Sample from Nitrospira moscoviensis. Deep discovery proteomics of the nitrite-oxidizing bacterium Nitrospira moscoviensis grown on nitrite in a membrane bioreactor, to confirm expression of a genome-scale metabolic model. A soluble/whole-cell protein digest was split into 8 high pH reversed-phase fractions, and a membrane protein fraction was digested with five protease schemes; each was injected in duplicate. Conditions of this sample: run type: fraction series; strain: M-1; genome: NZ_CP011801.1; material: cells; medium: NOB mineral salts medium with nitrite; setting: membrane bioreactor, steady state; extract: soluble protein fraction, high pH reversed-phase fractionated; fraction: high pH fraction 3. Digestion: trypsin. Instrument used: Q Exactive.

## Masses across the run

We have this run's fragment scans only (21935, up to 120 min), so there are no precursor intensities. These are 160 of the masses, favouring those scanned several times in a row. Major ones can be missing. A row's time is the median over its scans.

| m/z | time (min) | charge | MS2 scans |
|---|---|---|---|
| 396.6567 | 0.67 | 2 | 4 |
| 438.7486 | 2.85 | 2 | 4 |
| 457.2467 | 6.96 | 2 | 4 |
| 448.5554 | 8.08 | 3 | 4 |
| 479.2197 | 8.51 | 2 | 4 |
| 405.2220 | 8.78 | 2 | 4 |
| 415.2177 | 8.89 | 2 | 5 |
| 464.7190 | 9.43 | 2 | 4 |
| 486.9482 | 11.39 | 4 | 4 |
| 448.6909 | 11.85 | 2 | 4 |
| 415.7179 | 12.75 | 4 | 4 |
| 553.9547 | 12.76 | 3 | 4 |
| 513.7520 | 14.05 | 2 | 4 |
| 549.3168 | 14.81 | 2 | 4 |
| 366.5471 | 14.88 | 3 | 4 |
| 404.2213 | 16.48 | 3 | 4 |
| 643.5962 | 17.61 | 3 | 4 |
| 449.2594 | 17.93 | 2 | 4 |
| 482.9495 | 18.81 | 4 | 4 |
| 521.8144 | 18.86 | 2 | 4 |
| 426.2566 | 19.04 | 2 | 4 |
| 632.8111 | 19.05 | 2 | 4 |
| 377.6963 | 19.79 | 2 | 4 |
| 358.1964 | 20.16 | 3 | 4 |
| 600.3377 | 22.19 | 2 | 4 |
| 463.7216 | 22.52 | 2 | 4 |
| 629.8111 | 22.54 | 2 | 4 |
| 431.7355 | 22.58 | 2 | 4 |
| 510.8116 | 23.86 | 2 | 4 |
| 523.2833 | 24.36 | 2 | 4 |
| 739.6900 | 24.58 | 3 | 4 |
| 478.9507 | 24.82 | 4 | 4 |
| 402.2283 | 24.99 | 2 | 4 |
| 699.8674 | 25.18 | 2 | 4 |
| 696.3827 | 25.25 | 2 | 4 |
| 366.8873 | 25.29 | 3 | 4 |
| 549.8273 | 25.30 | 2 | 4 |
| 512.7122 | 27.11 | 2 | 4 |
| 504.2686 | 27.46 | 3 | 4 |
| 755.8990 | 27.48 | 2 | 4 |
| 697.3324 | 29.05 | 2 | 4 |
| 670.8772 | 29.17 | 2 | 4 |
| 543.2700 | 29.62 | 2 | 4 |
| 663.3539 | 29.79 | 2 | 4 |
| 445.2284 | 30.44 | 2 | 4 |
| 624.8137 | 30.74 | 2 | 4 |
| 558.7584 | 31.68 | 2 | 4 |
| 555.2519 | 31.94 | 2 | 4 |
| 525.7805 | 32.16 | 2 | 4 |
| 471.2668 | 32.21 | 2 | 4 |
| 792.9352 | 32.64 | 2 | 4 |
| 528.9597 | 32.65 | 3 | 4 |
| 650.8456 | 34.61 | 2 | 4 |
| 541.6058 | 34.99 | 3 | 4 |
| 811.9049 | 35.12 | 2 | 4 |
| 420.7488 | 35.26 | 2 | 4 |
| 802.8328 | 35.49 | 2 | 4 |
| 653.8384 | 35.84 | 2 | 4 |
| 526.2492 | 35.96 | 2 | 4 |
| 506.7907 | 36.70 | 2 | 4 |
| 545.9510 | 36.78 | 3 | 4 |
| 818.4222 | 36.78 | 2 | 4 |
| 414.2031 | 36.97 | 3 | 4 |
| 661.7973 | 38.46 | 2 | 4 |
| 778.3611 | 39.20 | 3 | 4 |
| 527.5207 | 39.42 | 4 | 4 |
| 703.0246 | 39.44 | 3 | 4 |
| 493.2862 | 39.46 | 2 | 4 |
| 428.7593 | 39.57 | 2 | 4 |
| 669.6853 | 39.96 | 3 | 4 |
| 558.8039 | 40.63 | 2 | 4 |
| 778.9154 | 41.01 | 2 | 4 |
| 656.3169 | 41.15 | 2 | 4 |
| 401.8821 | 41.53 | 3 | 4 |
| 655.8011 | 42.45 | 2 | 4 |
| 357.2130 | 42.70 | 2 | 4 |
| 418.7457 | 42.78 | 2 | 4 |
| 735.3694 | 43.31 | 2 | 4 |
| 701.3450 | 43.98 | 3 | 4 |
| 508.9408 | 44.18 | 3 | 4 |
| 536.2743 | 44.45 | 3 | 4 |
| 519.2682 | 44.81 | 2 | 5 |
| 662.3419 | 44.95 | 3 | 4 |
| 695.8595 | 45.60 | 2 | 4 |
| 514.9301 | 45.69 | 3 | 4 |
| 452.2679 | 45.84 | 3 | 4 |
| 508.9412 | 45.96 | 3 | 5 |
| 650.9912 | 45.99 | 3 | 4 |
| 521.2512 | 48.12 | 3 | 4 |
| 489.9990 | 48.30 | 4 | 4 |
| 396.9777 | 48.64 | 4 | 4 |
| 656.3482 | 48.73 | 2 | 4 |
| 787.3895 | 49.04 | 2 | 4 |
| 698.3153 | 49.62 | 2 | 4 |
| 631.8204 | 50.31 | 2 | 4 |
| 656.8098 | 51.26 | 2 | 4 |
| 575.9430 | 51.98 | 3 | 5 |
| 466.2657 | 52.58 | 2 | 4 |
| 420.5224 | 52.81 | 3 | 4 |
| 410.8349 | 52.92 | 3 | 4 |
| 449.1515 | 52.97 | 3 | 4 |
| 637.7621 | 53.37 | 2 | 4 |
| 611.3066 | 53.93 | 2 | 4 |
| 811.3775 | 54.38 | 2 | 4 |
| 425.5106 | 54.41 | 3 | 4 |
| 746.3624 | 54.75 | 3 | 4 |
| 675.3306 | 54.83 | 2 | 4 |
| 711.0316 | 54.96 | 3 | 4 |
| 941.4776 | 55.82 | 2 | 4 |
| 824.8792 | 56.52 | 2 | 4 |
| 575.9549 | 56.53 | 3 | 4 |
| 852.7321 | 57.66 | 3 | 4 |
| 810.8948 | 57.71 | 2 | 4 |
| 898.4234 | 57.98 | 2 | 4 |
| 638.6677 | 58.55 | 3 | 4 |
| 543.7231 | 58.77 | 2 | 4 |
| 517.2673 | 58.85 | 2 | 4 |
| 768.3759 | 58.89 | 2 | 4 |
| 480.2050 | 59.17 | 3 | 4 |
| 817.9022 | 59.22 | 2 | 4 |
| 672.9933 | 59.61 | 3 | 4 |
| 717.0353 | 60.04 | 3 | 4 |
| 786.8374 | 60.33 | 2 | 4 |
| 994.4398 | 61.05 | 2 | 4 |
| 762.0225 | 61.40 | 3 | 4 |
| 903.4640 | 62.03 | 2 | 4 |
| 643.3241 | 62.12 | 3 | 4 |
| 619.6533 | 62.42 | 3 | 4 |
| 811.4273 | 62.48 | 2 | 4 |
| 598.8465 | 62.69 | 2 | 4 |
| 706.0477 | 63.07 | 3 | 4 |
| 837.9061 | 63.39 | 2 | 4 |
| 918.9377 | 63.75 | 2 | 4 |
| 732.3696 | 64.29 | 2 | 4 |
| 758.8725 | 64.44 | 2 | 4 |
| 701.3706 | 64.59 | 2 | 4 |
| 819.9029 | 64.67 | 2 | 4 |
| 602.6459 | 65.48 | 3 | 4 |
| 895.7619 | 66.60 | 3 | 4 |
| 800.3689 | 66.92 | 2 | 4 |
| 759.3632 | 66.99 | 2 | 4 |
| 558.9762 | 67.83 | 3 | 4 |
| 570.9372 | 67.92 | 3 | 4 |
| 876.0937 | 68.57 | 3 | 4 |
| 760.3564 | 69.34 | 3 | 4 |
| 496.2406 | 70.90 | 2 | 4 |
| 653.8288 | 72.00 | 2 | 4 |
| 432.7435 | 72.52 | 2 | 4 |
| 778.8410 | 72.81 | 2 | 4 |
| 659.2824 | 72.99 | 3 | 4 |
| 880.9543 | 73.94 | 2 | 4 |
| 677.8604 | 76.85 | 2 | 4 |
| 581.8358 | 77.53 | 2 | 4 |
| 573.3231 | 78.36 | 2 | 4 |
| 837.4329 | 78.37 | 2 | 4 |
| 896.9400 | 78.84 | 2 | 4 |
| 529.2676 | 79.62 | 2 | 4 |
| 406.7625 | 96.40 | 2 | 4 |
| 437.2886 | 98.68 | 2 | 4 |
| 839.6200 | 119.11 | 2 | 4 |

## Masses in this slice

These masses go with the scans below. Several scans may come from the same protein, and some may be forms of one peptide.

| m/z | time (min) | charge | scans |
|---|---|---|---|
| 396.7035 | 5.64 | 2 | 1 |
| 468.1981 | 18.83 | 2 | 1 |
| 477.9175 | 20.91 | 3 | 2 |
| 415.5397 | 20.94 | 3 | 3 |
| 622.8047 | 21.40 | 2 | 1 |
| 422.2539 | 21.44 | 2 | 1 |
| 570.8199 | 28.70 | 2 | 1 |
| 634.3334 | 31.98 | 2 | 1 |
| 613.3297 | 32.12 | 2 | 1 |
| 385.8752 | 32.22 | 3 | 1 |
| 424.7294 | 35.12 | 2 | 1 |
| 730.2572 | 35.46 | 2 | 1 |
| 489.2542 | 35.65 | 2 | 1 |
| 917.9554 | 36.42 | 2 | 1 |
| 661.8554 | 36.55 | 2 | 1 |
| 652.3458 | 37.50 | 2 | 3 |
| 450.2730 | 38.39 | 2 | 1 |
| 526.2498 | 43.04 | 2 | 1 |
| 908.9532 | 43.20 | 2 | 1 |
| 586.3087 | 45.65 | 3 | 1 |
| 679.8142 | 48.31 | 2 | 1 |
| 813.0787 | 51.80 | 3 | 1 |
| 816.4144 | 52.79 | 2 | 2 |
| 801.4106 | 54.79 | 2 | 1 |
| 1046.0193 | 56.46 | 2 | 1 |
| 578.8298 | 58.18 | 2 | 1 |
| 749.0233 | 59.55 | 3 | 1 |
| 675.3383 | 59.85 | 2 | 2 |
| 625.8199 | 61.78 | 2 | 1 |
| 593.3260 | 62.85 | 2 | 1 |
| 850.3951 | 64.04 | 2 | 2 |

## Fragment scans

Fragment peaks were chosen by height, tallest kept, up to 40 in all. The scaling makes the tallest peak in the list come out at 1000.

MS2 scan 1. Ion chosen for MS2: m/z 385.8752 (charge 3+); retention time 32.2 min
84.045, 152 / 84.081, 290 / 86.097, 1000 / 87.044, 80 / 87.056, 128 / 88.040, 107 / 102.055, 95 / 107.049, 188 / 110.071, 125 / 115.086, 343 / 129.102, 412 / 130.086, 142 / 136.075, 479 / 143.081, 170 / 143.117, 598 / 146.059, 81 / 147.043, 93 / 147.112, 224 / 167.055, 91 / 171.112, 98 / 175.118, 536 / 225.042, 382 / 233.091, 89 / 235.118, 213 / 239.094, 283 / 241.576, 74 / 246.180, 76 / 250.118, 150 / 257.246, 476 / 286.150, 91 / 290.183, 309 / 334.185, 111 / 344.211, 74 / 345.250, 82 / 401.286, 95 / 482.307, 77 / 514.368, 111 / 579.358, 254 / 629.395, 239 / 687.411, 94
Labelled peaks: 84.045 [Imm-E-H2O], 84.081 [Imm-K-NH3], 86.097 [Imm-L/I], 87.056 [a(1)], 102.055 [Imm-E], 110.071 [Imm-H], 129.102 [y(1)-H2O], 130.086 [y(1)-NH3], 136.075 [Imm-Y], 147.112 [y(1)], 246.180 [y(2)], 250.118 [a(2)], 290.183 [y(5)(2+)], 334.185 [internal PHV], 345.250 [y(3)], 482.307 [y(4)], 579.358 [y(5)]
Possible identities: {"NYEGLPHVVK": "99%"}
Protein: SGNH hydrolase-type esterase domain-containing protein (NITMOv2_0347, A0A0K2G773)

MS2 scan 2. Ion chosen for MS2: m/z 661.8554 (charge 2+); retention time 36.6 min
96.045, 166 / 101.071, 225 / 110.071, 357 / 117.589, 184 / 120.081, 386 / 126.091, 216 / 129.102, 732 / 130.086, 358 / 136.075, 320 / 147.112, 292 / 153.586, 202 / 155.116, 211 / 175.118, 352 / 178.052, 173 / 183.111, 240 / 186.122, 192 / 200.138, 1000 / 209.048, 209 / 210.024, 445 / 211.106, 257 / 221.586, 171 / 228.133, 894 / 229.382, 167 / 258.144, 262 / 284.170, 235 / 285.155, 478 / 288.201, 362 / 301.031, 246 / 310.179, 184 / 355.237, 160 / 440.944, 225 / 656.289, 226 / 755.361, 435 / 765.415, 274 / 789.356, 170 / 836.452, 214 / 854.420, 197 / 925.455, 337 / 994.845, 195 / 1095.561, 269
Labelled peaks: 101.071 [Imm-Q], 110.071 [Imm-H], 129.102 [y(1)-H2O], 130.086 [y(1)-NH3], 147.112 [y(1)], 200.138 [a(2)], 211.106 [b(2)-NH3], 228.133 [b(2)], 284.170 [y(2)], 285.155 [b(3)], 656.289 [y(5)], 755.361 [y(6)], 765.415 [b(8)-NH3], 854.420 [y(7)], 925.455 [y(8)], 1095.561 [y(10)]
Possible identities: {"NLGLAVVDEQHK": "99%"}
Protein: ATP-dependent DNA helicase RecG (recG, A0A0K2G9Y6)

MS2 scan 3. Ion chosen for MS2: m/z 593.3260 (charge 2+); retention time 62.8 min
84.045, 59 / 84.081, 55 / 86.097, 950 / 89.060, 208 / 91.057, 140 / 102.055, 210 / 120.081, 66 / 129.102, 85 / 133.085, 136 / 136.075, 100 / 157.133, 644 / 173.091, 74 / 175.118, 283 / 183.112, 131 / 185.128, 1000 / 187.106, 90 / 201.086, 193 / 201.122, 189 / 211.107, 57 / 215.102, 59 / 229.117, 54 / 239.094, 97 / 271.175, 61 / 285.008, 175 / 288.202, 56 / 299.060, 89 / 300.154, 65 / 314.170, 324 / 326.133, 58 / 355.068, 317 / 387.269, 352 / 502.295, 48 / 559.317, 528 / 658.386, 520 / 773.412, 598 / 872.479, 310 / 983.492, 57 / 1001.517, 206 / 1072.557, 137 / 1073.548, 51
Labelled peaks: 84.045 [Imm-E-H2O], 86.097 [Imm-L/I], 102.055 [Imm-E], 157.133 [a(2)], 173.091 [internal AE-CO], 175.118 [y(1)], 185.128 [b(2)], 187.106 [internal VD-CO], 201.086 [internal AE], 201.122 [internal EV-CO], 211.107 [internal EV-H2O], 215.102 [internal VD], 229.117 [internal EV], 271.175 [y(2)-NH3], 288.202 [y(2)], 300.154 [internal AEV], 314.170 [b(3)], 387.269 [y(3)], 502.295 [y(4)], 559.317 [y(5)], 658.386 [y(6)], 773.412 [y(7)], 872.479 [y(8)], 1001.517 [y(9)], 1072.557 [y(10)]
Possible identities: {"LAEVDVGDVLR": "99%"}
Protein: Pyrophosphate--fructose 6-phosphate 1-phosphotransferase (pfp, A0A0K2GGX4)

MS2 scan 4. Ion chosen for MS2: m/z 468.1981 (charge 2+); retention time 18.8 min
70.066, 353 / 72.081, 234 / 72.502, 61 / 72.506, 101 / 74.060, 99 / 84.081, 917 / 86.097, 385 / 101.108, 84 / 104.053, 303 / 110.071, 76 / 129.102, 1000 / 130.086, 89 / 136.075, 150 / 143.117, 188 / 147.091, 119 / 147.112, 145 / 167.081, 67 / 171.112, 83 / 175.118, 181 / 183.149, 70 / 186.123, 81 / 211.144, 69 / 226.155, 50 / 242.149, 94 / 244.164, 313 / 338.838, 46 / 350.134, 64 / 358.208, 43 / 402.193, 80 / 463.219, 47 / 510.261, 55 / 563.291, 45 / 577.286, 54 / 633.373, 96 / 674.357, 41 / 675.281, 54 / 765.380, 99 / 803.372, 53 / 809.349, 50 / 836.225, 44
Labelled peaks: 74.060 [Imm-T], 104.053 [Imm-M], 136.075 [Imm-Y], 175.118 [y(1)], 510.261 [y(4)]
Possible identities: {"M[Oxidation]YDAYTR": "90%"}
Protein: Proline--tRNA ligase (proS, A0A0K2GAC6)

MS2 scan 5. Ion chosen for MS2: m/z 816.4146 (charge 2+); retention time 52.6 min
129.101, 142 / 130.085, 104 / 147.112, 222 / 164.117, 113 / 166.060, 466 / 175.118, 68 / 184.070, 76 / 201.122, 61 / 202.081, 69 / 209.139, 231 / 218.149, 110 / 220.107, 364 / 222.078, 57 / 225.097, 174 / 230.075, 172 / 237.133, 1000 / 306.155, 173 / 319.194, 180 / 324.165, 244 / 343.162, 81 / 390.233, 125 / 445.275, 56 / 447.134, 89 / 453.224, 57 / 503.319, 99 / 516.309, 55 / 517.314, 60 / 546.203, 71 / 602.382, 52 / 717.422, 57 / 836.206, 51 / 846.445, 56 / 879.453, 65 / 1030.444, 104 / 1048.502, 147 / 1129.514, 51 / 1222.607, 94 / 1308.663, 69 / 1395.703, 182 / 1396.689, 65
Labelled peaks: 129.101 [y(1)-H2O], 130.085 [y(1)-NH3], 147.112 [y(1)], 201.122 [y(2)-NH3], 209.139 [a(2)], 218.149 [y(2)], 225.097 [internal HS], 237.133 [b(2)], 306.155 [b(3)-H2O], 319.194 [y(3)], 324.165 [b(3)], 390.233 [y(4)], 447.134 [internal SDED], 453.224 [b(4)-H2O], 503.319 [y(5)], 602.382 [y(6)], 717.422 [y(7)], 846.445 [y(8)], 1030.444 [b(9)], 1048.502 [y(10)], 1129.514 [b(10)], 1308.663 [y(12)], 1395.703 [y(13)], 1396.689 [b(13)-H2O]
Possible identities: {"VHSFISDEDVIATAK": "99%"}
Protein: Cobalt-precorrin-8X methylmutase (cbiC, A0A0K2GAX8)

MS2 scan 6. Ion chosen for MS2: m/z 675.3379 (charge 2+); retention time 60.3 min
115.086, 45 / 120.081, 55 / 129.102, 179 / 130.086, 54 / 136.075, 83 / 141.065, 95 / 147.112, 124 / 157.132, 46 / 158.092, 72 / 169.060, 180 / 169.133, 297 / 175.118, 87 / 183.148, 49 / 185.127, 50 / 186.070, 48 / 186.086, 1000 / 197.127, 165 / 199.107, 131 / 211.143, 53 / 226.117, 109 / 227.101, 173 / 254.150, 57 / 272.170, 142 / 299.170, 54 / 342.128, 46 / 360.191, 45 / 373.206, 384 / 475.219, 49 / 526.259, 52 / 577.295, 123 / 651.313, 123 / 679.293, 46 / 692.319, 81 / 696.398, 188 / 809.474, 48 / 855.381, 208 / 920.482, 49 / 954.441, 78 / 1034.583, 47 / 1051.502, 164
Labelled peaks: 120.081 [Imm-F], 129.102 [y(1)-H2O], 130.086 [y(1)-NH3], 136.075 [Imm-Y], 147.112 [y(1)], 158.092 [a(2)], 169.060 [b(2)-NH3], 169.133 [internal PV-CO], 183.148 [internal LP-CO], 186.086 [b(2)], 197.127 [internal PV], 199.107 [internal PE-CO], 211.143 [internal LP], 227.101 [internal PE], 299.170 [b(3)], 360.191 [internal PVY], 373.206 [y(3)], 475.219 [internal PVYD], 526.259 [y(9)(2+)], 577.295 [y(5)], 692.319 [y(6)], 855.381 [y(7)], 954.441 [y(8)], 1051.502 [y(9)]
Possible identities: {"ANLPVYDGFPEK": "99%"}
Protein: SGNH hydrolase-type esterase domain-containing protein (NITMOv2_0347, A0A0K2G773)

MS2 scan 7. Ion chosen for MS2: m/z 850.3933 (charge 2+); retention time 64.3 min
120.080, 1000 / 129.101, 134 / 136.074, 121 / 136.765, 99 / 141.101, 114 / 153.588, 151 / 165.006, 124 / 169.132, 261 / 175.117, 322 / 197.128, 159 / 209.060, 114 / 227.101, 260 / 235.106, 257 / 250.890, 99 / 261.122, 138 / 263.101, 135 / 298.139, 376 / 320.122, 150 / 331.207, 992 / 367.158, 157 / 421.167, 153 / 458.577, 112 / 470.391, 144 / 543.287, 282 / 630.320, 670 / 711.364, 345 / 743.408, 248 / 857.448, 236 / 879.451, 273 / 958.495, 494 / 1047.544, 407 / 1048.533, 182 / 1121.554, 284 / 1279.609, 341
Labelled peaks: 120.080 [Imm-F], 136.074 [Imm-Y], 175.117 [y(1)], 320.122 [b(3)], 331.207 [y(3)], 421.167 [b(4)], 543.287 [y(5)], 630.320 [y(6)], 743.408 [y(7)], 857.448 [y(8)], 958.495 [y(9)], 1121.554 [y(10)], 1279.609 [y(12)]
Possible identities: {"DGFTGTYTNISPDGVR": "99%"}
Protein: SGNH hydrolase-type esterase domain-containing protein (NITMOv2_0347, A0A0K2G773)

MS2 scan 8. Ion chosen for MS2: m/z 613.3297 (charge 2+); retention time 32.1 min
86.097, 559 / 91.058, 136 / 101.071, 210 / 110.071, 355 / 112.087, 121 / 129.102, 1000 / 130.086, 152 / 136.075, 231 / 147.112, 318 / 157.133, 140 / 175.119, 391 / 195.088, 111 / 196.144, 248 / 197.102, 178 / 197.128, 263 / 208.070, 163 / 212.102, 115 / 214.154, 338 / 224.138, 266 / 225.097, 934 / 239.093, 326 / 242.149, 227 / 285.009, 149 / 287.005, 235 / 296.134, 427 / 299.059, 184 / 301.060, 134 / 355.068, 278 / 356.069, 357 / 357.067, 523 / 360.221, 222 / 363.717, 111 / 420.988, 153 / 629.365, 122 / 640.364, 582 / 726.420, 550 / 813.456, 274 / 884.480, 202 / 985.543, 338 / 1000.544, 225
Labelled peaks: 86.097 [Imm-L/I], 110.071 [Imm-H], 129.102 [y(1)-H2O], 130.086 [y(1)-NH3], 147.112 [y(1)], 197.102 [a(2)], 225.097 [b(2)], 296.134 [b(3)], 360.221 [y(4)]
Possible identities: {"SHALLEVDGGVK at M+1": "55%"}
Protein: Ribulose-phosphate 3-epimerase (cbbE, A0A0K2G709), if the peptide is right

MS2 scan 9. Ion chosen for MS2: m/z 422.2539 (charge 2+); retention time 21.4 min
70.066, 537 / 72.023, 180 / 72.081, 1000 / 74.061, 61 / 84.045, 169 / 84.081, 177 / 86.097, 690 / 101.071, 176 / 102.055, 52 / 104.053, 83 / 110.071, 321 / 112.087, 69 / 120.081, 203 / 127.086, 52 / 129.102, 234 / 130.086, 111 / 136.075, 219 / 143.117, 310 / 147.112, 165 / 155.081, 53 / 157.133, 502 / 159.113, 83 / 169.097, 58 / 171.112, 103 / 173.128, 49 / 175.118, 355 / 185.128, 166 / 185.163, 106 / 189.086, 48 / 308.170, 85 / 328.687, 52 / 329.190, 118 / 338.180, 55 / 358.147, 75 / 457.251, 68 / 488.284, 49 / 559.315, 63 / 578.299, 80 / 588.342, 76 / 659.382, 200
Labelled peaks: 74.061 [Imm-T], 84.045 [Imm-Q-NH3], 86.097 [Imm-L/I], 101.071 [Imm-Q], 112.087 [Imm-R-NH3], 157.133 [a(2)], 175.118 [y(1)], 185.128 [b(2)], 588.342 [y(5)], 659.382 [y(6)]
Possible identities: {"AIATALQR": "65%", "AIANAQKK": "10%"}
Protein: Putative ATP-dependent DNA helicase Lhr (NITMOv2_1042, A0A0K2G950), if the peptide is right

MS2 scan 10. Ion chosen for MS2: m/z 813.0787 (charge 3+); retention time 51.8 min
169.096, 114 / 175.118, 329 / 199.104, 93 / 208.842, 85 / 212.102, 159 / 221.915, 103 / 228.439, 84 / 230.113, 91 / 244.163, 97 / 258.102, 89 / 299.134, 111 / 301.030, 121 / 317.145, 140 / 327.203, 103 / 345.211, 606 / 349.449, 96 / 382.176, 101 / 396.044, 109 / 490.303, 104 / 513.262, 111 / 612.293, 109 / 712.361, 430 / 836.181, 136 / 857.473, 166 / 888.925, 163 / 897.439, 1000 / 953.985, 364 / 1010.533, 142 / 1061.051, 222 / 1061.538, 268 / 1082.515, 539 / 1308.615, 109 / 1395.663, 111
Labelled peaks: 175.118 [y(1)], 212.102 [internal QT-H2O], 230.113 [internal QT], 299.134 [b(3)-H2O], 317.145 [b(3)], 513.262 [b(5)-H2O], 712.361 [internal PTLRED], 888.925 [y(16)-NH3(2+)], 897.439 [y(16)(2+)], 953.985 [y(17)(2+)], 1010.533 [y(18)(2+)], 1061.051 [y(19)(2+)], 1082.515 [y(10)]
Possible identities: {"TSQTLIPTLREDPGEAETVSHR": "90%"}
Protein: Proline--tRNA ligase (proS, A0A0K2GAC6)

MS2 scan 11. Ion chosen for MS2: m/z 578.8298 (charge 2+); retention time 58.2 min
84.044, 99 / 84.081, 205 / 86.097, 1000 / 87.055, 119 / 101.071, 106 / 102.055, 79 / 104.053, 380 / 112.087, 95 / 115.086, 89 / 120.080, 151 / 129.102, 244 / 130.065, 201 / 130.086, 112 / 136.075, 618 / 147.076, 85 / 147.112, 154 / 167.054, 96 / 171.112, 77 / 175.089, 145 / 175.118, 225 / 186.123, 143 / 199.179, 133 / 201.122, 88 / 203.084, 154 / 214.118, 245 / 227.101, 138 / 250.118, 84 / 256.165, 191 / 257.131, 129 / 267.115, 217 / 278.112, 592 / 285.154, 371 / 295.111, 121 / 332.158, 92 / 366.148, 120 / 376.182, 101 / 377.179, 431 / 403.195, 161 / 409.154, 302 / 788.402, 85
Labelled peaks: 84.044 [Imm-E-H2O], 84.081 [Imm-K-NH3], 86.097 [Imm-L/I], 87.055 [Imm-N], 102.055 [Imm-E], 115.086 [a(2)], 129.102 [y(1)-H2O], 130.086 [y(1)-NH3], 147.112 [y(1)], 256.165 [b(3)], 376.182 [y(3)], 788.402 [y(7)]
Possible identities: {"AALIEAVINDK": "90%"}
Protein: Transcriptional regulator (NITMOv2_3851, A0A0K2GH03)

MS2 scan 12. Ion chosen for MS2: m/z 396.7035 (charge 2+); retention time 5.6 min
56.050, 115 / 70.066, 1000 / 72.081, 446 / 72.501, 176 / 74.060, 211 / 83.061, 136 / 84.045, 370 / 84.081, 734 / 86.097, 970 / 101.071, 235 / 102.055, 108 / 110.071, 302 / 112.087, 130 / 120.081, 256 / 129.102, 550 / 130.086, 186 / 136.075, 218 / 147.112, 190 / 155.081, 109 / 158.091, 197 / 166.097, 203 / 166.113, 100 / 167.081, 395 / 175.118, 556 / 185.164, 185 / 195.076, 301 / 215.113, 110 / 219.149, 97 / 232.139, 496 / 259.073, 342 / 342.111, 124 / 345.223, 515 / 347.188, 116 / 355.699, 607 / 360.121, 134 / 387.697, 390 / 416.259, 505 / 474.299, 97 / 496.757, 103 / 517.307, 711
Labelled peaks: 74.060 [Imm-T], 84.045 [Imm-Q-NH3], 86.097 [Imm-L/I], 101.071 [a(1)], 112.087 [Imm-R-NH3], 158.091 [y(1)-NH3], 175.118 [y(1)], 215.113 [y(2)-NH3], 232.139 [y(2)], 259.073 [b(2)-NH3], 345.223 [y(3)], 360.121 [b(3)-NH3], 387.697 [precursor-H2O(2+)], 416.259 [y(4)], 517.307 [y(5)]
Possible identities: {"QM[Oxidation]TALGR": "99%"}
Protein: Cobalt-precorrin-8X methylmutase (cbiC, A0A0K2GAX8)

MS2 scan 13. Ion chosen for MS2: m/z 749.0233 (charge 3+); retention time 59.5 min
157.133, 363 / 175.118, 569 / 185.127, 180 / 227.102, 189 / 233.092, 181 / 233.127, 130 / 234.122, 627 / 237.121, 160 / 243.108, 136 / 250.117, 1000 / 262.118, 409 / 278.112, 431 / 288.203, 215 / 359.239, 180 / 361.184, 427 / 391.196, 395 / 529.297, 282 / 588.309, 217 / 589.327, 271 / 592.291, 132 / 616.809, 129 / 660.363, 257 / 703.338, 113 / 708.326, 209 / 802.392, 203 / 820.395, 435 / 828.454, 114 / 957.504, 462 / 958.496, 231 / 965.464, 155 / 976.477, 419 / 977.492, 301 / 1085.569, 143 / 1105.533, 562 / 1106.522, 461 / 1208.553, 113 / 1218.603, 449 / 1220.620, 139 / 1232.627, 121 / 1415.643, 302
Labelled peaks: 175.118 [y(1)], 234.122 [a(2)], 243.108 [internal GAN], 262.118 [b(2)], 361.184 [b(3)], 588.309 [b(6)], 703.338 [y(6)], 708.326 [y(12)(2+)], 802.392 [y(7)], 965.464 [y(8)], 1415.643 [y(12)]
Possible identities: {"NFVVGANQPDTHYVDANLDR": "90%"}
Protein: Proline--tRNA ligase (proS, A0A0K2GAC6)

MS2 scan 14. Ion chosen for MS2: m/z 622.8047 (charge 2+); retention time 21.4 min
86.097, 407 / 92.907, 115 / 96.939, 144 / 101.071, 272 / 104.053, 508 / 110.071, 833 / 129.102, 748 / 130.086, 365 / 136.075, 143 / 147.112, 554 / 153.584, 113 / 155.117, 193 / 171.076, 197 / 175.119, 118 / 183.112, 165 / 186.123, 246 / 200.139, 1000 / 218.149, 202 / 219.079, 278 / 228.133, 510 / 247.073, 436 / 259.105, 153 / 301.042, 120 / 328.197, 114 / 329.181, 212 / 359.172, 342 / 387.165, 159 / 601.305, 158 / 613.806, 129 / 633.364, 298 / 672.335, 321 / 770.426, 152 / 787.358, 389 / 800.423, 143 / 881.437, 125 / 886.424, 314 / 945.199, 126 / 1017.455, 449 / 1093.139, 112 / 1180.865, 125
Labelled peaks: 86.097 [Imm-L/I], 104.053 [Imm-M], 110.071 [Imm-H], 175.119 [y(1)], 200.139 [a(2)], 228.133 [b(2)], 359.172 [b(3)], 601.305 [y(5)], 613.806 [precursor-H2O(2+)], 672.335 [y(6)], 787.358 [y(7)], 886.424 [y(8)], 1017.455 [y(9)]
Possible identities: {"NLMVDAHTTSR": "99%"}
Protein: Pyrophosphate--fructose 6-phosphate 1-phosphotransferase (pfp, A0A0K2GGX4)

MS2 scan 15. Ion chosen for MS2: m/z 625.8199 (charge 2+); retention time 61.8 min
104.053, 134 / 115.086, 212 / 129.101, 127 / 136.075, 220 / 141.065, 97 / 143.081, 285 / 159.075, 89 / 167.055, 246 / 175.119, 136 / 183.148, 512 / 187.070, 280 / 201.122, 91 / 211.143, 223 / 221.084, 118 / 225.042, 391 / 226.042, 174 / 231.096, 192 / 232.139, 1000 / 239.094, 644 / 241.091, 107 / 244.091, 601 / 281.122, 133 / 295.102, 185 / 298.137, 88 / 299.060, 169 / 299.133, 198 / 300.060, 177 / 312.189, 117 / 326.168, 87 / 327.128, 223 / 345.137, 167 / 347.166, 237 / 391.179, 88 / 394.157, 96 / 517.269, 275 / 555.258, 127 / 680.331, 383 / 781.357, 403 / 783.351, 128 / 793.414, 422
Labelled peaks: 115.086 [a(2)], 136.075 [Imm-Y], 143.081 [b(2)], 175.119 [y(1)], 232.139 [y(2)], 327.128 [b(4)-H2O], 345.137 [b(4)], 347.166 [y(3)], 517.269 [y(5)], 680.331 [y(6)], 793.414 [y(7)]
Possible identities: {"AADSILYGLN[Deamidated]GR": "99%"}
Protein: Uncharacterized protein (NITMOv2_3176, A0A0K2GF38)

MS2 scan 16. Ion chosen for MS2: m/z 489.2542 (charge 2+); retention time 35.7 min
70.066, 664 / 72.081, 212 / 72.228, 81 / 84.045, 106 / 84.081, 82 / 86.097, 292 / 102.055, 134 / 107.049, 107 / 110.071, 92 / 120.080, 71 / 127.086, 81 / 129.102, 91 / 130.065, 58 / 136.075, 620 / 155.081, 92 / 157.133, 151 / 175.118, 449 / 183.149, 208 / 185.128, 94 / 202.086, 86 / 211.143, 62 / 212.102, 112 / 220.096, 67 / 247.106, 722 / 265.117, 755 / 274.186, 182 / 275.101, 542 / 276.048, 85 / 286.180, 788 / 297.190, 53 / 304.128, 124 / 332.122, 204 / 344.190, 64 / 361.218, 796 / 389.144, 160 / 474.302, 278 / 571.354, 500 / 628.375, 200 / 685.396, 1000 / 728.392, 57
Labelled peaks: 70.066 [Imm-P], 72.081 [Imm-V], 84.045 [Imm-E-H2O], 86.097 [Imm-L/I], 102.055 [a(1)], 127.086 [internal GP-CO], 136.075 [Imm-Y], 155.081 [internal GP], 175.118 [y(1)], 183.149 [internal PL-CO], 211.143 [internal PL], 212.102 [internal GGP], 265.117 [a(2)], 274.186 [y(2)], 275.101 [b(2)-H2O], 286.180 [y(5)(2+)], 332.122 [b(3)-H2O], 344.190 [y(3)-NH3], 361.218 [y(3)], 389.144 [b(4)-H2O], 474.302 [y(4)], 571.354 [y(5)], 628.375 [y(6)], 685.396 [y(7)]
Possible identities: {"EYGGPLSVR": "99%"}
Protein: DUF4261 domain-containing protein (NITMOv2_4327, A0A0K2GIA8)

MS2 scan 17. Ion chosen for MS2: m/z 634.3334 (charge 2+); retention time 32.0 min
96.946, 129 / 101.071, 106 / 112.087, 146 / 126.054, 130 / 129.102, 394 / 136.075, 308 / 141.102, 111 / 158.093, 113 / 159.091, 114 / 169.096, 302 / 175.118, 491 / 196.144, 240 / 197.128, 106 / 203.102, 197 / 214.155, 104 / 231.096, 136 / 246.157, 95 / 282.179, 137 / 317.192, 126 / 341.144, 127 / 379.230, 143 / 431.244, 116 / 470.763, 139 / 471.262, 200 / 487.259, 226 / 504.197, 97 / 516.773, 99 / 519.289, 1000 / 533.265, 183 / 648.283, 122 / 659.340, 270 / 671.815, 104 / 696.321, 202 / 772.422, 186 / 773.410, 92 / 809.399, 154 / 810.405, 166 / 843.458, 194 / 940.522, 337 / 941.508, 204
Labelled peaks: 112.087 [Imm-R-NH3], 141.102 [internal PA-CO], 158.093 [y(1)-NH3], 169.096 [internal PA], 175.118 [y(1)], 203.102 [a(2)], 231.096 [b(2)], 246.157 [y(2)], 282.179 [internal PAI], 379.230 [internal PPAI], 470.763 [y(10)(2+)], 487.259 [y(5)], 519.289 [y(11)(2+)], 659.340 [y(7)], 772.422 [y(8)], 843.458 [y(9)], 940.522 [y(10)]
Possible identities: {"TEPPAITAPSGAR": "99%"}
Protein: Uncharacterized protein (NITMOv2_2242, A0A0K2GCI4)

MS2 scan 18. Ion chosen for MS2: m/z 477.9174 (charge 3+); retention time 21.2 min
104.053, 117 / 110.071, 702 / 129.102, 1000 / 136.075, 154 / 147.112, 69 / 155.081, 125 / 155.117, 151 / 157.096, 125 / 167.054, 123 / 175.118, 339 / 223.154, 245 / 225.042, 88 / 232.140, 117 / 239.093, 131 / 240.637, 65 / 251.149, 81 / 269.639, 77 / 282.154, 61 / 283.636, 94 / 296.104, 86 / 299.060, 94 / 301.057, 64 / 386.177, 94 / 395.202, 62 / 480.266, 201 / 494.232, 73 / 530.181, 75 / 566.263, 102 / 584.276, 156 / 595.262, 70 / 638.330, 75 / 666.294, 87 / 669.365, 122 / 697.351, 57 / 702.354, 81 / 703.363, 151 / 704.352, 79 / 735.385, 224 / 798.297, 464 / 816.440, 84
Labelled peaks: 110.071 [Imm-H], 175.118 [y(1)], 240.637 [y(4)(2+)], 282.154 [y(5)-H2O(2+)], 283.636 [b(5)-H2O(2+)], 386.177 [b(3)], 480.266 [y(4)], 566.263 [b(5)-H2O], 584.276 [b(5)], 638.330 [y(6)], 735.385 [y(7)]
Possible identities: {"DRNPTIPGTPAHR": "99%"}
Protein: Uncharacterized protein (NITMOv2_1867, A0A0K2GCG0)

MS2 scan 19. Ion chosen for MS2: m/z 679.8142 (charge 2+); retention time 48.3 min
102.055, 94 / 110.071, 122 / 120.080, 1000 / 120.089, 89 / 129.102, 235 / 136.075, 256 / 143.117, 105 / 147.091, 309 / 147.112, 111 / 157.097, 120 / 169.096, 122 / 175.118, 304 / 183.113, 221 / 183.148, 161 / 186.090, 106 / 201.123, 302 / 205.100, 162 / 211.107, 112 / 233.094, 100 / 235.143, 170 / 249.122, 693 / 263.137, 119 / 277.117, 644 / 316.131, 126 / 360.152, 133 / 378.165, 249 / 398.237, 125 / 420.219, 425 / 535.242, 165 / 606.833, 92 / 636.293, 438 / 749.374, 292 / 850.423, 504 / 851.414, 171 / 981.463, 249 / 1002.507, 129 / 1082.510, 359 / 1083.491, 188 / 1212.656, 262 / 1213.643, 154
Labelled peaks: 102.055 [Imm-E], 120.080 [Imm-F], 175.118 [y(1)], 205.100 [internal TM-CO], 233.094 [internal TM], 249.122 [a(2)], 277.117 [b(2)], 360.152 [b(3)-H2O], 378.165 [b(3)], 420.219 [y(4)], 535.242 [y(5)], 636.293 [y(6)], 749.374 [y(7)], 850.423 [y(8)], 981.463 [y(9)], 1082.510 [y(10)]
Possible identities: {"FETMTLTDSTGR": "99%"}
Protein: Uncharacterized protein (NITMOv2_3176, A0A0K2GF38)

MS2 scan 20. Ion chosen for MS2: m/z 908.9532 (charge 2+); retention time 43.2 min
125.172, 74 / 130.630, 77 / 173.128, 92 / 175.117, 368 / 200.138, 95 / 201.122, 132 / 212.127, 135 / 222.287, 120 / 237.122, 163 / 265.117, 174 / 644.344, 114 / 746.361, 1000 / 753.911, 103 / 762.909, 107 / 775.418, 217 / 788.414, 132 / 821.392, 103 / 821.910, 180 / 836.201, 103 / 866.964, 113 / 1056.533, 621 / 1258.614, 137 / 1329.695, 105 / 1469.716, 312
Labelled peaks: 173.128 [a(2)], 175.117 [y(1)], 201.122 [b(2)], 644.344 [y(7)], 1056.533 [y(11)], 1258.614 [y(13)]
Possible identities: {"TVASEATTPESVGAAAAQR": "90%"}
Protein: Lipoprotein (NITMOv2_0841, A0A0K2G8H7)

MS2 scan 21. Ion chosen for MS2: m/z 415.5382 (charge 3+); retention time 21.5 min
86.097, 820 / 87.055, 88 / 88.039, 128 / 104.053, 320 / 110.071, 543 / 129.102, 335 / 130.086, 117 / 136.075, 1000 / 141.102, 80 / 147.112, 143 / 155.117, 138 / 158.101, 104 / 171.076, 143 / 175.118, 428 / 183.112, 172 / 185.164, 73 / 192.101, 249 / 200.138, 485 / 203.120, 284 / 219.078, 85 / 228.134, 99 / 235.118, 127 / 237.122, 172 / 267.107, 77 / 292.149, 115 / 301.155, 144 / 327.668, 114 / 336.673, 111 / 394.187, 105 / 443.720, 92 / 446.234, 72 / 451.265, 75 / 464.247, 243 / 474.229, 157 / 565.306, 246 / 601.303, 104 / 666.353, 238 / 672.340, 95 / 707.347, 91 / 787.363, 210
Same neutral mass as scan 14, in a different charge state and at about the same time. Recurring here: that scan's b(2), y(1), y(5), y(6) and y(7).
Labelled peaks: 86.097 [Imm-L/I], 87.055 [a(1)], 88.039 [Imm-D], 104.053 [Imm-M], 110.071 [Imm-H], 175.118 [y(1)], 200.138 [a(2)], 228.134 [b(2)], 292.149 [y(5)-H2O(2+)], 301.155 [y(5)(2+)], 327.668 [y(6)-H2O(2+)], 336.673 [y(6)(2+)], 394.187 [y(7)(2+)], 443.720 [y(8)(2+)], 446.234 [y(4)-H2O], 464.247 [y(4)], 601.303 [y(5)], 672.340 [y(6)], 787.363 [y(7)]
Possible identities: {"NLMVDAHTTSR": "99%"}
Protein: Pyrophosphate--fructose 6-phosphate 1-phosphotransferase (pfp, A0A0K2GGX4)

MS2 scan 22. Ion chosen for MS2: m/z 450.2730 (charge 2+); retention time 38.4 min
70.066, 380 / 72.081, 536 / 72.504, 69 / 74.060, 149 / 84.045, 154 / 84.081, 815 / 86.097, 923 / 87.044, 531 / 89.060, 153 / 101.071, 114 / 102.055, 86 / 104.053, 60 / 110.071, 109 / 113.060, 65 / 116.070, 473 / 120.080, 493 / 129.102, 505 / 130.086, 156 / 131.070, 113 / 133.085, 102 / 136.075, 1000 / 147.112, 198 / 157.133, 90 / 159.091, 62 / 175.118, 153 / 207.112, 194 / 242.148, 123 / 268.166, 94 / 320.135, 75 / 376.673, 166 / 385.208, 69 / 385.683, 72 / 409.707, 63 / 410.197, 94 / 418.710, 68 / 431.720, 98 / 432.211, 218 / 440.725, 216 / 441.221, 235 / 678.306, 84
Labelled peaks: no ion series assigned
Possible identities: unassigned

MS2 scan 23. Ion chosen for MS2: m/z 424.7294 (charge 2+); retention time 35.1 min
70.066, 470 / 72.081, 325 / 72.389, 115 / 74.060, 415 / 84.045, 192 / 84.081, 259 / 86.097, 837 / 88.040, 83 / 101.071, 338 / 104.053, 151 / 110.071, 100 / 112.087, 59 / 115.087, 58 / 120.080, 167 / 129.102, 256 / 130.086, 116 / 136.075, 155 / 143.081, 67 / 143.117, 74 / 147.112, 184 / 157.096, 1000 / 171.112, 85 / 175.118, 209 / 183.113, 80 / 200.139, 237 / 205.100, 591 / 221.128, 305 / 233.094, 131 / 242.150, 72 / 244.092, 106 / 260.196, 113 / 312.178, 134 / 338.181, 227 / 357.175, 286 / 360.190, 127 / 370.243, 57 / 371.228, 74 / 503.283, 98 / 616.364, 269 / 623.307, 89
Labelled peaks: 74.060 [a(1)], 84.045 [Imm-Q-NH3], 84.081 [Imm-K-NH3], 86.097 [Imm-L/I], 88.040 [Imm-D], 101.071 [Imm-Q], 104.053 [Imm-M], 129.102 [y(1)-H2O], 130.086 [y(1)-NH3], 147.112 [y(1)], 205.100 [a(2)], 233.094 [b(2)], 260.196 [y(2)], 357.175 [internal LDQ], 370.243 [y(3)-H2O], 371.228 [y(3)-NH3], 503.283 [y(4)], 616.364 [y(5)]
Possible identities: {"TMLDQIK": "95%"}
Protein: Ribulose-phosphate 3-epimerase (cbbE, A0A0K2G709)

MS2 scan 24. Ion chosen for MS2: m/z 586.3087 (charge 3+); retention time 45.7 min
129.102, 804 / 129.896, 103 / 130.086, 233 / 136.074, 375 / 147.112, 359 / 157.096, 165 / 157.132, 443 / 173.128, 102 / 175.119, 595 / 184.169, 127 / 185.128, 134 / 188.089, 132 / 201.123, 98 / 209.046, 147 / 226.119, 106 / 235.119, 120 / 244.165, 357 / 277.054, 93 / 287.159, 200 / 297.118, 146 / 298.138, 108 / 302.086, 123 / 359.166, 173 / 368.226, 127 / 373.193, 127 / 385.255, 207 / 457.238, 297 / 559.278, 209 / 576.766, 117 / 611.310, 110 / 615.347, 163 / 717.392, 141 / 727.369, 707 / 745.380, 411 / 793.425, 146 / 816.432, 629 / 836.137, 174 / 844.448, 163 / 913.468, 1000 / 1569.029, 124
Labelled peaks: 173.128 [internal IS-CO], 175.119 [y(1)], 201.123 [internal IS], 359.166 [b(3)], 368.226 [y(3)-NH3], 373.193 [b(7)(2+)], 385.255 [y(3)], 457.238 [y(8)(2+)], 559.278 [b(5)], 615.347 [y(5)], 727.369 [b(7)-H2O], 745.380 [b(7)], 844.448 [b(8)], 913.468 [y(8)]
Possible identities: {"RSDISVSVPSNTEPLR": "99%"}
Protein: Lipoprotein (NITMOv2_0841, A0A0K2G8H7)

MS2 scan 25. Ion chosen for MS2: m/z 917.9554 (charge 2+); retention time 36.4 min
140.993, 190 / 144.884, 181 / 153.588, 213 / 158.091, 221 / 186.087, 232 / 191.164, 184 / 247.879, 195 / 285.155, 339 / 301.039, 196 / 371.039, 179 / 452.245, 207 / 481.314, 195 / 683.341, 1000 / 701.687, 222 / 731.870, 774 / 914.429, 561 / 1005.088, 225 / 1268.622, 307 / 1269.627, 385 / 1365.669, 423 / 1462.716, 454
Labelled peaks: 158.091 [a(2)], 186.087 [b(2)], 285.155 [b(3)], 683.341 [y(14)(2+)], 731.870 [y(15)(2+)], 914.429 [y(9)], 1268.622 [y(13)], 1269.627 [y(13) 13C], 1365.669 [y(14)], 1462.716 [y(15)]
Possible identities: {"NAVSPPPSAVGPQSPDASR at M+1": "90%"}
Protein: Putative ATP-dependent DNA helicase Lhr (NITMOv2_1042, A0A0K2G950)

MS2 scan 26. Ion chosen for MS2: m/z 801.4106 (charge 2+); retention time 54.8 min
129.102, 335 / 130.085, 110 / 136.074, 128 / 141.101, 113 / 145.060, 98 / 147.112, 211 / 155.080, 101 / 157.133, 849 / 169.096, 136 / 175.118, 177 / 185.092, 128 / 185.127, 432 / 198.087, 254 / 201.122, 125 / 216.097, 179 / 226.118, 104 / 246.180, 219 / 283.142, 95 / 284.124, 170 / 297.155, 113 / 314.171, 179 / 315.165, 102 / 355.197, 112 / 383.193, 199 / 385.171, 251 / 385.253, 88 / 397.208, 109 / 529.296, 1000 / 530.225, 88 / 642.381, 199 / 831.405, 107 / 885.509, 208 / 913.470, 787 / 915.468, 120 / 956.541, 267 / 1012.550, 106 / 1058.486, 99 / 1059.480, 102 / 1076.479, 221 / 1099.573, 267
Labelled peaks: 175.118 [y(1)], 385.171 [b(4)-H2O], 385.253 [y(3)], 913.470 [y(8)], 1012.550 [y(9)], 1099.573 [y(10)]
Possible identities: {"SDISVSVPSNTEPLR at M+1": "85%"}
Protein: Lipoprotein (NITMOv2_0841, A0A0K2G8H7)

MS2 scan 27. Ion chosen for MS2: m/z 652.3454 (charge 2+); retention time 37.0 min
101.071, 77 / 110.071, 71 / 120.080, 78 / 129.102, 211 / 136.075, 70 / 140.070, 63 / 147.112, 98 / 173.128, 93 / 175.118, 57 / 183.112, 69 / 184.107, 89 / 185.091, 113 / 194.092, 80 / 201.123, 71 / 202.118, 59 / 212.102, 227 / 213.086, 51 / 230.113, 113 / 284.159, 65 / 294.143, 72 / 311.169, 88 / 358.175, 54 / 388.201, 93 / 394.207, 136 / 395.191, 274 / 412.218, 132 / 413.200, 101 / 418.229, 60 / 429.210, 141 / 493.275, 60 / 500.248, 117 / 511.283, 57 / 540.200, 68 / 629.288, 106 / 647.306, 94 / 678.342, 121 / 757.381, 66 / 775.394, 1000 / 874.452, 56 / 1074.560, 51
Labelled peaks: 101.071 [a(1)], 129.102 [y(1)-H2O], 136.075 [Imm-Y], 147.112 [y(1)], 173.128 [internal TV-CO], 183.112 [internal TV-H2O], 201.123 [internal TV], 202.118 [a(2)], 212.102 [b(2)-H2O], 213.086 [b(2)-NH3], 230.113 [b(2)], 311.169 [b(3)-H2O], 358.175 [internal PPY], 388.201 [y(7)(2+)], 412.218 [b(4)-H2O], 413.200 [b(4)-NH3], 418.229 [y(4)], 429.210 [internal PPYA], 500.248 [internal PPYAA], 511.283 [b(5)-H2O], 629.288 [internal PPYAAE], 678.342 [y(6)], 757.381 [y(7)-H2O], 775.394 [y(7)]
Possible identities: {"QTVTVPPYAAEK": "99%"}
Protein: Lipoprotein (NITMOv2_0841, A0A0K2G8H7)

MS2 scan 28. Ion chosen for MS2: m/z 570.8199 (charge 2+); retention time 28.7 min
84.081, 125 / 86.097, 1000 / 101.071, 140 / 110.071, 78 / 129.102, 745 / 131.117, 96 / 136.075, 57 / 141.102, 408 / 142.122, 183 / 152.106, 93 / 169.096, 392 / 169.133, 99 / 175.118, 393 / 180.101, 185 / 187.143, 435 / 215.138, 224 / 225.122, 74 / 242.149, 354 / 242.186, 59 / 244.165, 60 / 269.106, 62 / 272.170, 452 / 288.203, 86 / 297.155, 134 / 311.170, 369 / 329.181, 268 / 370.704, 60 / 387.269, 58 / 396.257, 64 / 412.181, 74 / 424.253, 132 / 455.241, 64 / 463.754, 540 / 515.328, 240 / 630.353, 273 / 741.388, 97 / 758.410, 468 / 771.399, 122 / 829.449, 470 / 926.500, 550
Labelled peaks: 86.097 [Imm-L/I], 101.071 [Imm-Q], 141.102 [internal PA-CO], 169.096 [internal PA], 175.118 [y(1)], 187.143 [a(2)], 215.138 [b(2)], 288.203 [y(2)], 297.155 [internal PAQ], 370.704 [y(6)-H2O(2+)], 387.269 [y(3)], 412.181 [internal PAQD], 455.241 [y(8)-NH3(2+)], 463.754 [y(8)(2+)], 515.328 [y(4)], 630.353 [y(5)], 741.388 [y(6)-NH3], 758.410 [y(6)], 829.449 [y(7)], 926.500 [y(8)]
Possible identities: {"LTPAQDQVIR": "99%"}
Protein: ATP-dependent DNA helicase RecG (recG, A0A0K2G9Y6)

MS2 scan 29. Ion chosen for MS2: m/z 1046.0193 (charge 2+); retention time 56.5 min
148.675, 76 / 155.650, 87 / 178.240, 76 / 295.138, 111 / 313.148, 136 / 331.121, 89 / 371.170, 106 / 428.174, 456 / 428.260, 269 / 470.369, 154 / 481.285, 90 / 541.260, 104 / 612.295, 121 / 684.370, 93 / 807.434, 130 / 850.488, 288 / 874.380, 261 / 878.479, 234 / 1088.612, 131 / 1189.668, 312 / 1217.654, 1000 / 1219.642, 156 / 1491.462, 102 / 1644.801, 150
Labelled peaks: 295.138 [internal PSQ-H2O], 313.148 [internal PSQ], 331.121 [internal SQD], 428.174 [internal PSQD], 428.260 [b(4)], 541.260 [internal PSQDL], 612.295 [internal PSQDLA], 807.434 [b(8)], 850.488 [a(9)], 874.380 [y(8)], 878.479 [b(9)], 1088.612 [b(11)], 1189.668 [a(12)], 1217.654 [b(12)], 1644.801 [b(16)]
Possible identities: {"LSARPPGQAPLEPSQDLADE": "90%"}
Protein: Lipopolysaccharide assembly protein A domain-containing protein (NITMOv2_4473, A0A0K2GJP5)

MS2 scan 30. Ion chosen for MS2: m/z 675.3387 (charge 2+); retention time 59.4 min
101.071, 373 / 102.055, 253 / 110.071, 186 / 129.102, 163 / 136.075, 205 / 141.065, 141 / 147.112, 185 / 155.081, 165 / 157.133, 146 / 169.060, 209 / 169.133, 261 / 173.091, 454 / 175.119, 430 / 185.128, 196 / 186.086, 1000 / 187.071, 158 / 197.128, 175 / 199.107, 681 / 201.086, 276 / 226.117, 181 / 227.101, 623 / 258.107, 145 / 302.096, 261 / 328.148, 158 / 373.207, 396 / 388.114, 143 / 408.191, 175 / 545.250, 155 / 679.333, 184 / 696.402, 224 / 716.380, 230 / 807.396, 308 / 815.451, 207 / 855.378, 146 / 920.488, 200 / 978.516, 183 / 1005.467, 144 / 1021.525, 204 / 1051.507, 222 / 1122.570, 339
The same precursor as scan 6. Shared peaks include scan 6's b(2), y(1), y(3), y(7) and y(9).
Labelled peaks: 102.055 [Imm-E], 129.102 [y(1)-H2O], 136.075 [Imm-Y], 147.112 [y(1)], 169.060 [b(2)-NH3], 186.086 [b(2)], 373.207 [y(3)], 855.378 [y(7)], 1051.507 [y(9)]
Possible identities: {"ANLPVYDGFPEK": "90%"}
Protein: SGNH hydrolase-type esterase domain-containing protein (NITMOv2_0347, A0A0K2G773)
Likely interfering peptide: PETTLQEFVER (2+), giving 175.119 [y(1)], 227.101 [b(2)], 328.148 [b(3)], 679.333 [y(5)], 807.396 [y(6)], 1021.525 [y(8)], 1122.570 [y(9)]

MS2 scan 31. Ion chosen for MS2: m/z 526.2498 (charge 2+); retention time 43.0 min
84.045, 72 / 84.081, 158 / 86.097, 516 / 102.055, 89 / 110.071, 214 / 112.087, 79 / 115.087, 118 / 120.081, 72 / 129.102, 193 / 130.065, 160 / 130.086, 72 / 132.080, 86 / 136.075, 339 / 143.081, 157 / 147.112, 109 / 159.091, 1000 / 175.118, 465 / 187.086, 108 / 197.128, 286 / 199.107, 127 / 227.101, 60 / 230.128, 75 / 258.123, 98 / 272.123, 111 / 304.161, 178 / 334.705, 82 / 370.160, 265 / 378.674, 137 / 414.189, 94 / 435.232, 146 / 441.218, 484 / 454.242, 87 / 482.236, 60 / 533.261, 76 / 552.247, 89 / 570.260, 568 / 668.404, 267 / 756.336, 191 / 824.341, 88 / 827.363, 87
Labelled peaks: 84.045 [a(1)], 86.097 [Imm-L/I], 102.055 [Imm-E], 110.071 [Imm-H], 112.087 [Imm-R-NH3], 159.091 [Imm-W], 175.118 [y(1)], 197.128 [a(2)], 230.128 [internal AW-CO], 258.123 [internal AW], 304.161 [y(2)], 370.160 [y(5)-NH3(2+)], 378.674 [y(5)(2+)], 414.189 [y(6)(2+)], 441.218 [y(3)], 454.242 [a(4)], 482.236 [b(4)], 552.247 [y(4)-H2O], 570.260 [y(4)], 756.336 [y(5)]
Possible identities: {"[Gln->pyro-Glu]-QLAWEHER": "99%"}
Protein: DUF4261 domain-containing protein (NITMOv2_4327, A0A0K2GIA8)

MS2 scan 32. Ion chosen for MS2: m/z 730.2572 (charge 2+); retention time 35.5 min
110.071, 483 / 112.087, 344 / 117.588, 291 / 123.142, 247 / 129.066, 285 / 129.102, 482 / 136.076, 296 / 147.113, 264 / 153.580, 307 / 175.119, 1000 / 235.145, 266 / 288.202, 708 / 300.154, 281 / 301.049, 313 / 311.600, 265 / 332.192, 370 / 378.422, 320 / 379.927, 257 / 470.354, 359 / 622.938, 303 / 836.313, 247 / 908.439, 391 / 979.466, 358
Labelled peaks: no ion series assigned
Possible identities: unassigned

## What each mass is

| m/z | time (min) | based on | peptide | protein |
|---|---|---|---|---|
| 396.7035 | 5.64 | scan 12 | QM[Oxidation]TALGR | cbiC |
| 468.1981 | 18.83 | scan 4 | M[Oxidation]YDAYTR | proS |
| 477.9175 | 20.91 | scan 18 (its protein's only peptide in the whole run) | DRNPTIPGTPAHR | Uncharacterized protein (A0A0K2GCG0) (rests on one peptide) |
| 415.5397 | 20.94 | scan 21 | NLMVDAHTTSR | pfp |
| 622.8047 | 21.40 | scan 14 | NLMVDAHTTSR | pfp |
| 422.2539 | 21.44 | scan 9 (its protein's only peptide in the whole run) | AIATALQR (uncertain) | Putative ATP-dependent DNA helicase Lhr (A0A0K2G950), if the peptide is right (rests on one peptide) |
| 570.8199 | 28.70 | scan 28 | LTPAQDQVIR | recG |
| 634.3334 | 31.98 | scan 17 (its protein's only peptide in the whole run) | TEPPAITAPSGAR | Uncharacterized protein (A0A0K2GCI4) (rests on one peptide) |
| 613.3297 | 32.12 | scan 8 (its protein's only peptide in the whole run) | SHALLEVDGGVK at M+1 (uncertain) | cbbE, if the peptide is right (rests on one peptide) |
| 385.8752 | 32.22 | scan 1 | NYEGLPHVVK | SGNH hydrolase-type esterase domain-containing protein (A0A0K2G773) |
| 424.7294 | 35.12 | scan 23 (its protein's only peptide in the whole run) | TMLDQIK | cbbE (rests on one peptide) |
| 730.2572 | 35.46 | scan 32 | unassigned | - |
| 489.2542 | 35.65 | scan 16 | EYGGPLSVR | DUF4261 domain-containing protein (A0A0K2GIA8) |
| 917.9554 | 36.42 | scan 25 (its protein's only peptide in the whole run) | NAVSPPPSAVGPQSPDASR at M+1 | Putative ATP-dependent DNA helicase Lhr (A0A0K2G950) (rests on one peptide) |
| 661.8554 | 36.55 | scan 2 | NLGLAVVDEQHK | recG |
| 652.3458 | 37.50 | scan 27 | QTVTVPPYAAEK | Lipoprotein (A0A0K2G8H7) |
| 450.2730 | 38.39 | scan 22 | unassigned | - |
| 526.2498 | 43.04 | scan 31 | [Gln->pyro-Glu]-QLAWEHER | DUF4261 domain-containing protein (A0A0K2GIA8) |
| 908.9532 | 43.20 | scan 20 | TVASEATTPESVGAAAAQR | Lipoprotein (A0A0K2G8H7) |
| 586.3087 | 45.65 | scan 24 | RSDISVSVPSNTEPLR | Lipoprotein (A0A0K2G8H7) |
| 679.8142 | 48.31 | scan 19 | FETMTLTDSTGR | Uncharacterized protein (A0A0K2GF38) |
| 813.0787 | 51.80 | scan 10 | TSQTLIPTLREDPGEAETVSHR | proS |
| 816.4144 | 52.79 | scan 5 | VHSFISDEDVIATAK | cbiC |
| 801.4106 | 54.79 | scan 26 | SDISVSVPSNTEPLR at M+1 | Lipoprotein (A0A0K2G8H7) |
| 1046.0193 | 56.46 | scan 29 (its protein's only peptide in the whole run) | LSARPPGQAPLEPSQDLADE | Lipopolysaccharide assembly protein A domain-containing protein (A0A0K2GJP5) (rests on one peptide) |
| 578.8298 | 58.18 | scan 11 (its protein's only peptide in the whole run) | AALIEAVINDK | Transcriptional regulator (A0A0K2GH03) (rests on one peptide) |
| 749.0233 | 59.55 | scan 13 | NFVVGANQPDTHYVDANLDR | proS |
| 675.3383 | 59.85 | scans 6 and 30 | ANLPVYDGFPEK | SGNH hydrolase-type esterase domain-containing protein (A0A0K2G773) |
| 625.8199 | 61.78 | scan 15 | AADSILYGLN[Deamidated]GR | Uncharacterized protein (A0A0K2GF38) |
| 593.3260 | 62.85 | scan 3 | LAEVDVGDVLR | pfp |
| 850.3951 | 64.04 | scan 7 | DGFTGTYTNISPDGVR | SGNH hydrolase-type esterase domain-containing protein (A0A0K2G773) |

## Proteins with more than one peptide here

- Scans 1, 6, 7 and 30: 3 peptides of SGNH hydrolase-type esterase domain-containing protein (NITMOv2_0347, A0A0K2G773). These scans cover residues 55-66, 91-106 and 381-390 of its 397 residues.
- Scans 2 and 28: 2 peptides of ATP-dependent DNA helicase RecG (recG, A0A0K2G9Y6). These scans cover residues 394-403 and 515-526 of its 832 residues.
- Scans 3, 14 and 21: 2 peptides of Pyrophosphate--fructose 6-phosphate 1-phosphotransferase (pfp, A0A0K2GGX4). These scans cover residues 164-174 and 269-279 of its 416 residues.
- Scans 4, 10 and 13: 3 peptides of Proline--tRNA ligase (proS, A0A0K2GAC6). These scans cover residues 3-24, 177-183 and 353-372 of its 567 residues.
- Scans 5 and 12: 2 peptides of Cobalt-precorrin-8X methylmutase (cbiC, A0A0K2GAX8). These scans cover residues 6-12 and 98-112 of its 216 residues.
- Scans 15 and 19: 2 peptides of Uncharacterized protein (NITMOv2_3176, A0A0K2GF38). These scans cover residues 302-313 and 331-342 of its 481 residues.
- Scans 16 and 31: 2 peptides of DUF4261 domain-containing protein (NITMOv2_4327, A0A0K2GIA8). These scans cover residues 39-47 and 82-89 of its 249 residues.
- Scans 20, 24, 26 and 27: 4 peptides of Lipoprotein (NITMOv2_0841, A0A0K2G8H7). These scans cover residues 76-91, 93-104 and 130-148 of its 244 residues.